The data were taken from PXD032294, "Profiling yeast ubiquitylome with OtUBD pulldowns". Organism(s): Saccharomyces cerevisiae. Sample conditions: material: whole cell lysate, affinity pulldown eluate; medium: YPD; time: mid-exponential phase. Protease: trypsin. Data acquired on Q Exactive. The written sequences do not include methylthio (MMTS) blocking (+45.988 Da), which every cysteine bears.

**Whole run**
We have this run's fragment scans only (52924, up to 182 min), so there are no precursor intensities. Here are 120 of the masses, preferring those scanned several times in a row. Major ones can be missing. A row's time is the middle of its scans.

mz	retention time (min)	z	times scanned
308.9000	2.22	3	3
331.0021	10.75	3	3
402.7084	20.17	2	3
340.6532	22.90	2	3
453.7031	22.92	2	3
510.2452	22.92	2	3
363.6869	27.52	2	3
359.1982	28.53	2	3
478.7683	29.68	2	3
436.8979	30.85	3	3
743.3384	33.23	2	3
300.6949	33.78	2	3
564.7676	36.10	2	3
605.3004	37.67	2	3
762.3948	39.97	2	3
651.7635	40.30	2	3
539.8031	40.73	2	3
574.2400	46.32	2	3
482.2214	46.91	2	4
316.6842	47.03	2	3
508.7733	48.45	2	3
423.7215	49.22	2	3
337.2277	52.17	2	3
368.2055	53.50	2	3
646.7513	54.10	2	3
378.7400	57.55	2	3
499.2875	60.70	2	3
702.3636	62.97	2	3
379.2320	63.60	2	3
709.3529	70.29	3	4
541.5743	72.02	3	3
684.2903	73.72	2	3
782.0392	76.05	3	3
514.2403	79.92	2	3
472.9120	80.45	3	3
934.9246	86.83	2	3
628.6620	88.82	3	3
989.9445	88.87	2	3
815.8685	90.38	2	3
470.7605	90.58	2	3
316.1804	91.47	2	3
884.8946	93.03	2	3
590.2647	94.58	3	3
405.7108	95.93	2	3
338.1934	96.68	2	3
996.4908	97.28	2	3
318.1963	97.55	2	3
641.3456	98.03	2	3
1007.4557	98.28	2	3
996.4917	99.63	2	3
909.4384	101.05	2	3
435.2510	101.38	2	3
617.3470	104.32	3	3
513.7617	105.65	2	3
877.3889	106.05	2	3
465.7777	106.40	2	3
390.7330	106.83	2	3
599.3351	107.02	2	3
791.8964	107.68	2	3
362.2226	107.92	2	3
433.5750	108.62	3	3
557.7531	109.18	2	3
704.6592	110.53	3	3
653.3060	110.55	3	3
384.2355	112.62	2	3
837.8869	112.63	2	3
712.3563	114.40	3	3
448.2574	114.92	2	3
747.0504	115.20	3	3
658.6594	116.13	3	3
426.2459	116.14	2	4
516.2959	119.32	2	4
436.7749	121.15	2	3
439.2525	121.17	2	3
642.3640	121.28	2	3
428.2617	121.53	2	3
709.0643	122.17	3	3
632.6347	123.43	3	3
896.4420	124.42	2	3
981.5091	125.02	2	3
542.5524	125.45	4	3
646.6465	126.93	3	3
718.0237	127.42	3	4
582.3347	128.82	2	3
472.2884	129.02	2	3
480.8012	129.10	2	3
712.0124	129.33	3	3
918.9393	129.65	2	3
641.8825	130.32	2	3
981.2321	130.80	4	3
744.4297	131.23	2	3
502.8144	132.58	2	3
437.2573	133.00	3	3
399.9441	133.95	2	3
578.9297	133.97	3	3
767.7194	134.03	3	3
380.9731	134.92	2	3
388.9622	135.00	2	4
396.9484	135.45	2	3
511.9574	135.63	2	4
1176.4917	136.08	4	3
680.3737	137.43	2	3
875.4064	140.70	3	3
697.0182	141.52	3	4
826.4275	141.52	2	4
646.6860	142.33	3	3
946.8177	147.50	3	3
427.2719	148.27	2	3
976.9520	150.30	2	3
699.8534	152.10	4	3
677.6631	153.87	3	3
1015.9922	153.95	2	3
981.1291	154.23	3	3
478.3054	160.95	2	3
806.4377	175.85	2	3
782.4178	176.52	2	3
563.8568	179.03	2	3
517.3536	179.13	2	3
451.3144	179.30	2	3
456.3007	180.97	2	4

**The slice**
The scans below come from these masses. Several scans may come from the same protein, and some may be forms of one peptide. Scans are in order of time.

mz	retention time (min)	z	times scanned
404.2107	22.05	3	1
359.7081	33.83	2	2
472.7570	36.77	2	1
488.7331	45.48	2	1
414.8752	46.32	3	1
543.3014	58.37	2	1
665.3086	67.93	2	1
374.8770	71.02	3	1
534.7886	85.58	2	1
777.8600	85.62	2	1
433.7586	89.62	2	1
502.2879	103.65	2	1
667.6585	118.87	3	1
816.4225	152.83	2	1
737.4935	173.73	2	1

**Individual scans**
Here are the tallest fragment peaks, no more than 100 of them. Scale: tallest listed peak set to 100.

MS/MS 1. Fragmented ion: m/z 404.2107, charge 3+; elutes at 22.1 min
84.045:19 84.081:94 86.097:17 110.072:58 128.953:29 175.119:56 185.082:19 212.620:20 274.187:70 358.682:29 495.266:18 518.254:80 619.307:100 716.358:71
Annotation:
| m/z | ion |
|---|---|
| 175.119 | y1 |
| 274.187 | y2 |
| 518.254 | y4 |
| 619.307 | y5 |
| 716.358 | y6 |
| 358.682 | y6(2+) |
| 212.620 | b4(2+) |
| 495.266 | b5 |
| 84.045 | imm E-H2O |
| 84.081 | imm K-NH3 |
| 110.072 | imm H |
Best match: KTHGAPTDEVR 99%

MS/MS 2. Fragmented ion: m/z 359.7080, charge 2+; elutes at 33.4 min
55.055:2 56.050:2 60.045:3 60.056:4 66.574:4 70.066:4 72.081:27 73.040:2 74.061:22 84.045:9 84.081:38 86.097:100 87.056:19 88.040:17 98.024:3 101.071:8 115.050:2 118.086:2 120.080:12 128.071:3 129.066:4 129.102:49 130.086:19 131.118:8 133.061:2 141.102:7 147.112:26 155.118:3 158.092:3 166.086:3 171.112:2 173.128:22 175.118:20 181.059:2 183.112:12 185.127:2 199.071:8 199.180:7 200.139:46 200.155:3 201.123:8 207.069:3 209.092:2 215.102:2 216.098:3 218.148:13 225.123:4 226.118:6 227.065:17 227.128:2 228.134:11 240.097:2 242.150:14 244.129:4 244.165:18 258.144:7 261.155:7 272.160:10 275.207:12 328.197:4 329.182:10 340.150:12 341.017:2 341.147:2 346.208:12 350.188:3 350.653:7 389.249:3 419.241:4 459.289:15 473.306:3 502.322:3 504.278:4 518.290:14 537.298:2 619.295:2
Annotation:
| m/z | ion |
|---|---|
| 147.112 | y1 |
| 261.155 | y2 |
| 518.290 | y5 |
| 201.123 | b2 |
| 272.160 | b3 |
| 129.102 | y1-H2O |
| 130.086 | y1-NH3 |
| 244.129 | y2-NH3 |
| 183.112 | b2-H2O |
| 60.045 | a1 |
| 173.128 | a2 |
| 244.165 | a3 |
| 258.144 | internal AVS |
| 72.081 | imm V |
| 84.081 | imm K-NH3 |
| 86.097 | imm L/I |
| 87.056 | imm N |
Best match: SIAVSNK 75%

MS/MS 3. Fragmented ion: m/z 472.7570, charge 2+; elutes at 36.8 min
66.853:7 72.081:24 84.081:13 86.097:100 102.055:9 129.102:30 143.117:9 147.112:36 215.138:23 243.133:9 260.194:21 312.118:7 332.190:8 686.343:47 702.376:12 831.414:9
Annotation:
| m/z | ion |
|---|---|
| 147.112 | y1 |
| 332.190 | y3 |
| 702.376 | y6 |
| 831.414 | y7 |
| 243.133 | b2 |
| 129.102 | y1-H2O |
| 215.138 | a2 |
| 84.081 | imm K-NH3 |
| 86.097 | imm L/I |
| 102.055 | imm E |
Best match: IEELQNAK 85%

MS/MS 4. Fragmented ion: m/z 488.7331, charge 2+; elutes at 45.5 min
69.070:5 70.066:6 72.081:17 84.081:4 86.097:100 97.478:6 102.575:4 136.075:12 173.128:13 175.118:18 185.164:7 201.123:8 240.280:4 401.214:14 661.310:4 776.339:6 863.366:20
Annotation:
| m/z | ion |
|---|---|
| 175.118 | y1 |
| 661.310 | y5 |
| 776.339 | y6 |
| 863.366 | y7 |
| 201.123 | b2 |
| 173.128 | a2 |
| 86.097 | imm L/I |
Best match: ISDDELER 99%

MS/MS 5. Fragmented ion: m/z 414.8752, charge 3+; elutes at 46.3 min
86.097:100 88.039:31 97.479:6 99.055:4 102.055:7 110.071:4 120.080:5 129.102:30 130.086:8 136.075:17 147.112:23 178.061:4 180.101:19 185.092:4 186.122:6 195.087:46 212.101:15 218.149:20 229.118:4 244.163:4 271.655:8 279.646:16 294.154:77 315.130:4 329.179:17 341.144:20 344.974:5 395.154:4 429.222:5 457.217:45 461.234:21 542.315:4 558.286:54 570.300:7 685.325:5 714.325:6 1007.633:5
Annotation:
| m/z | ion |
|---|---|
| 147.112 | y1 |
| 218.149 | y2 |
| 461.234 | y4 |
| 558.286 | y5 |
| 279.646 | y5(2+) |
| 195.087 | b2 |
| 294.154 | b3 |
| 457.217 | b4 |
| 570.300 | b5 |
| 685.325 | b6 |
| 129.102 | y1-H2O |
| 130.086 | y1-NH3 |
| 329.179 | y3-H2O |
| 429.222 | a4 |
| 212.101 | internal PN |
| 229.118 | internal ID |
| 315.130 | internal NEA |
| 341.144 | internal PNE |
| 86.097 | imm L/I |
| 88.039 | imm D |
| 102.055 | imm E |
| 110.071 | imm H |
| 136.075 | imm Y |
Best match: GHVYIDPNEAK 99%

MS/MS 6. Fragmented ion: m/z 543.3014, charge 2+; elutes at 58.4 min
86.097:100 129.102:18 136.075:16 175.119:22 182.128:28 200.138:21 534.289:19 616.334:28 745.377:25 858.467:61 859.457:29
Annotation:
| m/z | ion |
|---|---|
| 175.119 | y1 |
| 616.334 | y5 |
| 745.377 | y6 |
| 858.467 | y7 |
| 200.138 | a2 |
| 534.289 | precursor-H2O(2+) |
| 86.097 | imm L/I |
Best match: QVIEAQEIR 99%

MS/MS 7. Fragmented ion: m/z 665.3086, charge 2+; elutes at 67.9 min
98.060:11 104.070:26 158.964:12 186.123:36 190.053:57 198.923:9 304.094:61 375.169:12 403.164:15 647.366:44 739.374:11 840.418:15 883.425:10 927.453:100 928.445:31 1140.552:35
Annotation:
| m/z | ion |
|---|---|
| 739.374 | y6 |
| 840.418 | y7 |
| 927.453 | y8 |
| 1140.552 | y10 |
| 190.053 | b1 |
| 304.094 | b2 |
| 403.164 | b3 |
| 375.169 | a3 |
Best match: [Acetyl]-M[Oxidation]NVSTSTFQTR 99%

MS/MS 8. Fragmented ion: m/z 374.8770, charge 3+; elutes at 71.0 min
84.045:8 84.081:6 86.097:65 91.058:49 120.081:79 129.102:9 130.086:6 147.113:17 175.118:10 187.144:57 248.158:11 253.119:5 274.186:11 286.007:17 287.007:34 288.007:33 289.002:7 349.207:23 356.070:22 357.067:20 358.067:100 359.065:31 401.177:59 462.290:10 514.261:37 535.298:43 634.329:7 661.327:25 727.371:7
Annotation:
| m/z | ion |
|---|---|
| 147.113 | y1 |
| 248.158 | y2 |
| 349.207 | y3 |
| 462.290 | y4 |
| 401.177 | b3 |
| 514.261 | b4 |
| 661.327 | b5 |
| 129.102 | y1-H2O |
| 130.086 | y1-NH3 |
| 84.045 | imm E-H2O |
| 84.081 | imm K-NH3 |
| 86.097 | imm L/I |
| 120.081 | imm F |
Best match: REDLFITTK 99%

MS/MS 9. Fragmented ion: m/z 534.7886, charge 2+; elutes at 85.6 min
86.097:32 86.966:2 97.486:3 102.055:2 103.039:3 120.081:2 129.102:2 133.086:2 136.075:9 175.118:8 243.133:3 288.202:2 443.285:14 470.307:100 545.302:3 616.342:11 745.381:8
Compared with scan 6, this peptide measures about 17.03 Da lighter. The peaks in common include that scan's y1, y5 and y6.
Annotation:
| m/z | ion |
|---|---|
| 175.118 | y1 |
| 288.202 | y2 |
| 545.302 | y4 |
| 616.342 | y5 |
| 745.381 | y6 |
| 86.097 | imm L/I |
| 102.055 | imm E |
Best match: [Gln->pyro-Glu]-QVIEAQEIR 99%

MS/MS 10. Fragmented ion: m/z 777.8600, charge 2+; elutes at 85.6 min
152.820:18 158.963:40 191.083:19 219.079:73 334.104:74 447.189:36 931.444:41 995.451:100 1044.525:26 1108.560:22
Annotation:
| m/z | ion |
|---|---|
| 995.451 | y8 |
| 219.079 | b2 |
| 334.104 | b3 |
| 447.189 | b4 |
| 931.444 | y8-CH4SO |
| 1044.525 | y9-CH4SO |
| 191.083 | a2 |
Best match: M[Oxidation]ADLLTNTDM[Oxidation]EIR 90%

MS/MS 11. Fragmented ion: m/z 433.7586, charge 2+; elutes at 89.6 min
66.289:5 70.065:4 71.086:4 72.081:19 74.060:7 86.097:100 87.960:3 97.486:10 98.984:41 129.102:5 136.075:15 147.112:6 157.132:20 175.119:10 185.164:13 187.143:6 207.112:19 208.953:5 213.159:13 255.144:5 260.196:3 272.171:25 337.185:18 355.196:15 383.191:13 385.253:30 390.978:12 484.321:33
Annotation:
| m/z | ion |
|---|---|
| 175.119 | y1 |
| 272.171 | y2 |
| 385.253 | y3 |
| 484.321 | y4 |
| 383.191 | b4 |
| 255.144 | y2-NH3 |
| 355.196 | a4 |
| 185.164 | internal IV-CO |
| 213.159 | internal IV |
| 70.065 | imm P |
| 72.081 | imm V |
| 74.060 | imm T |
| 86.097 | imm L/I |
Best match: [Gln->pyro-Glu]-QGTIVIPR 98%

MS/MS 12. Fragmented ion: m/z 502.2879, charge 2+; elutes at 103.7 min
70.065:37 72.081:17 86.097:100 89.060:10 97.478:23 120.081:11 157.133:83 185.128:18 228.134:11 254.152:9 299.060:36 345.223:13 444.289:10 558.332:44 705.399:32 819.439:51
Annotation:
| m/z | ion |
|---|---|
| 345.223 | y3 |
| 444.289 | y4 |
| 558.332 | y5 |
| 705.399 | y6 |
| 819.439 | y7 |
| 185.128 | b2 |
| 157.133 | a2 |
| 228.134 | internal LN |
| 72.081 | imm V |
| 86.097 | imm L/I |
| 120.081 | imm F |
Best match: ALNFNVIGR 99%

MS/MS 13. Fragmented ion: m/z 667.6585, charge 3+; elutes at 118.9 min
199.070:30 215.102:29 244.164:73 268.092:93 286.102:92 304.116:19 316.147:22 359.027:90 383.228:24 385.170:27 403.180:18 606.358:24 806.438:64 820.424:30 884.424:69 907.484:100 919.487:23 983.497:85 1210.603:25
Annotation:
| m/z | ion |
|---|---|
| 244.164 | y2 |
| 884.424 | y7 |
| 983.497 | y8 |
| 1210.603 | y10 |
| 304.116 | b3 |
| 403.180 | b4 |
| 820.424 | y7-CH4SO |
| 199.070 | b2-H2O |
| 286.102 | b3-H2O |
| 385.170 | b4-H2O |
Best match: [Acetyl]-SSSVASTENIVENM[Oxidation]LHPK 90%

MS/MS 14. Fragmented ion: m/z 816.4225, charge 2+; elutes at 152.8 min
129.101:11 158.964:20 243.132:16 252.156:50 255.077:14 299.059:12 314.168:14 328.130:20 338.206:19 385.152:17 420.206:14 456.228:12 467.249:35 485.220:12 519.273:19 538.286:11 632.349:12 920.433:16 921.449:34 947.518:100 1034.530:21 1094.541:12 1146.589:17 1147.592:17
Annotation:
| m/z | ion |
|---|---|
| 420.206 | y4 |
| 519.273 | y5 |
| 632.349 | y6 |
| 947.518 | y9 |
| 1094.541 | y10 |
| 338.206 | b3 |
| 467.249 | b4 |
| 538.286 | b5 |
| 129.101 | y1-H2O |
| 1147.592 | y11-H2O |
| 243.132 | internal IE |
| 314.168 | internal IEA |
Best match: [Gln->pyro-Glu]-QLIEAM[Oxidation]PFAIVGSEK 99%

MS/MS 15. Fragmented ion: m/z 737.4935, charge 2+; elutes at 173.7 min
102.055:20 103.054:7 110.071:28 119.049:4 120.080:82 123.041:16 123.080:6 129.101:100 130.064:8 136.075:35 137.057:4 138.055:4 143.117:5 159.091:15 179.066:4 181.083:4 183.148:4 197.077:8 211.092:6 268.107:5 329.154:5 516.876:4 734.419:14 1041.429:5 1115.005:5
Annotation: -
Best match: no reliable match

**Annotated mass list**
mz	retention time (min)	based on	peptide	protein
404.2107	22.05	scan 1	KTHGAPTDEVR	SOD1
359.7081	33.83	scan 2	SIAVSNK (uncertain)	HXT7 (or a close relative), if the peptide is right
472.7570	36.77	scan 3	IEELQNAK	MLP1
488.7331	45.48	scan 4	ISDDELER	RPB4
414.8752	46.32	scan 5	GHVYIDPNEAK	RPG1
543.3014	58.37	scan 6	QVIEAQEIR	CDC12
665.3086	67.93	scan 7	[Acetyl]-M[Oxidation]NVSTSTFQTR	RPB4
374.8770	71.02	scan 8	REDLFITTK	ARA1
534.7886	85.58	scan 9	[Gln->pyro-Glu]-QVIEAQEIR	CDC12
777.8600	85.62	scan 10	M[Oxidation]ADLLTNTDM[Oxidation]EIR	NOP4
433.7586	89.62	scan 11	[Gln->pyro-Glu]-QGTIVIPR	ARA1
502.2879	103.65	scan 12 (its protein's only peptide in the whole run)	ALNFNVIGR	DCP1 (rests on one peptide)
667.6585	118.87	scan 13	[Acetyl]-SSSVASTENIVENM[Oxidation]LHPK	ARA1
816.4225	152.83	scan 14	[Gln->pyro-Glu]-QLIEAM[Oxidation]PFAIVGSEK	CDC12
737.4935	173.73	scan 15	unknown	-

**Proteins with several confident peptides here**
- Scans 4 and 7: 2 peptides of DNA-directed RNA polymerase II subunit RPB4 (RPB4, P20433). These scans cover residues 1-11 and 202-209 of its 221 residues.
- Scans 6, 9 and 14: 2 peptides of Cell division control protein 12 (CDC12, P32468). These scans cover residues 198-206 and 236-250 of its 407 residues.
- Scans 8, 11 and 13: 3 peptides of D-arabinose dehydrogenase [NAD(P)+] heavy chain (ARA1, P38115). These scans cover residues 2-19, 92-100 and 278-285 of its 344 residues.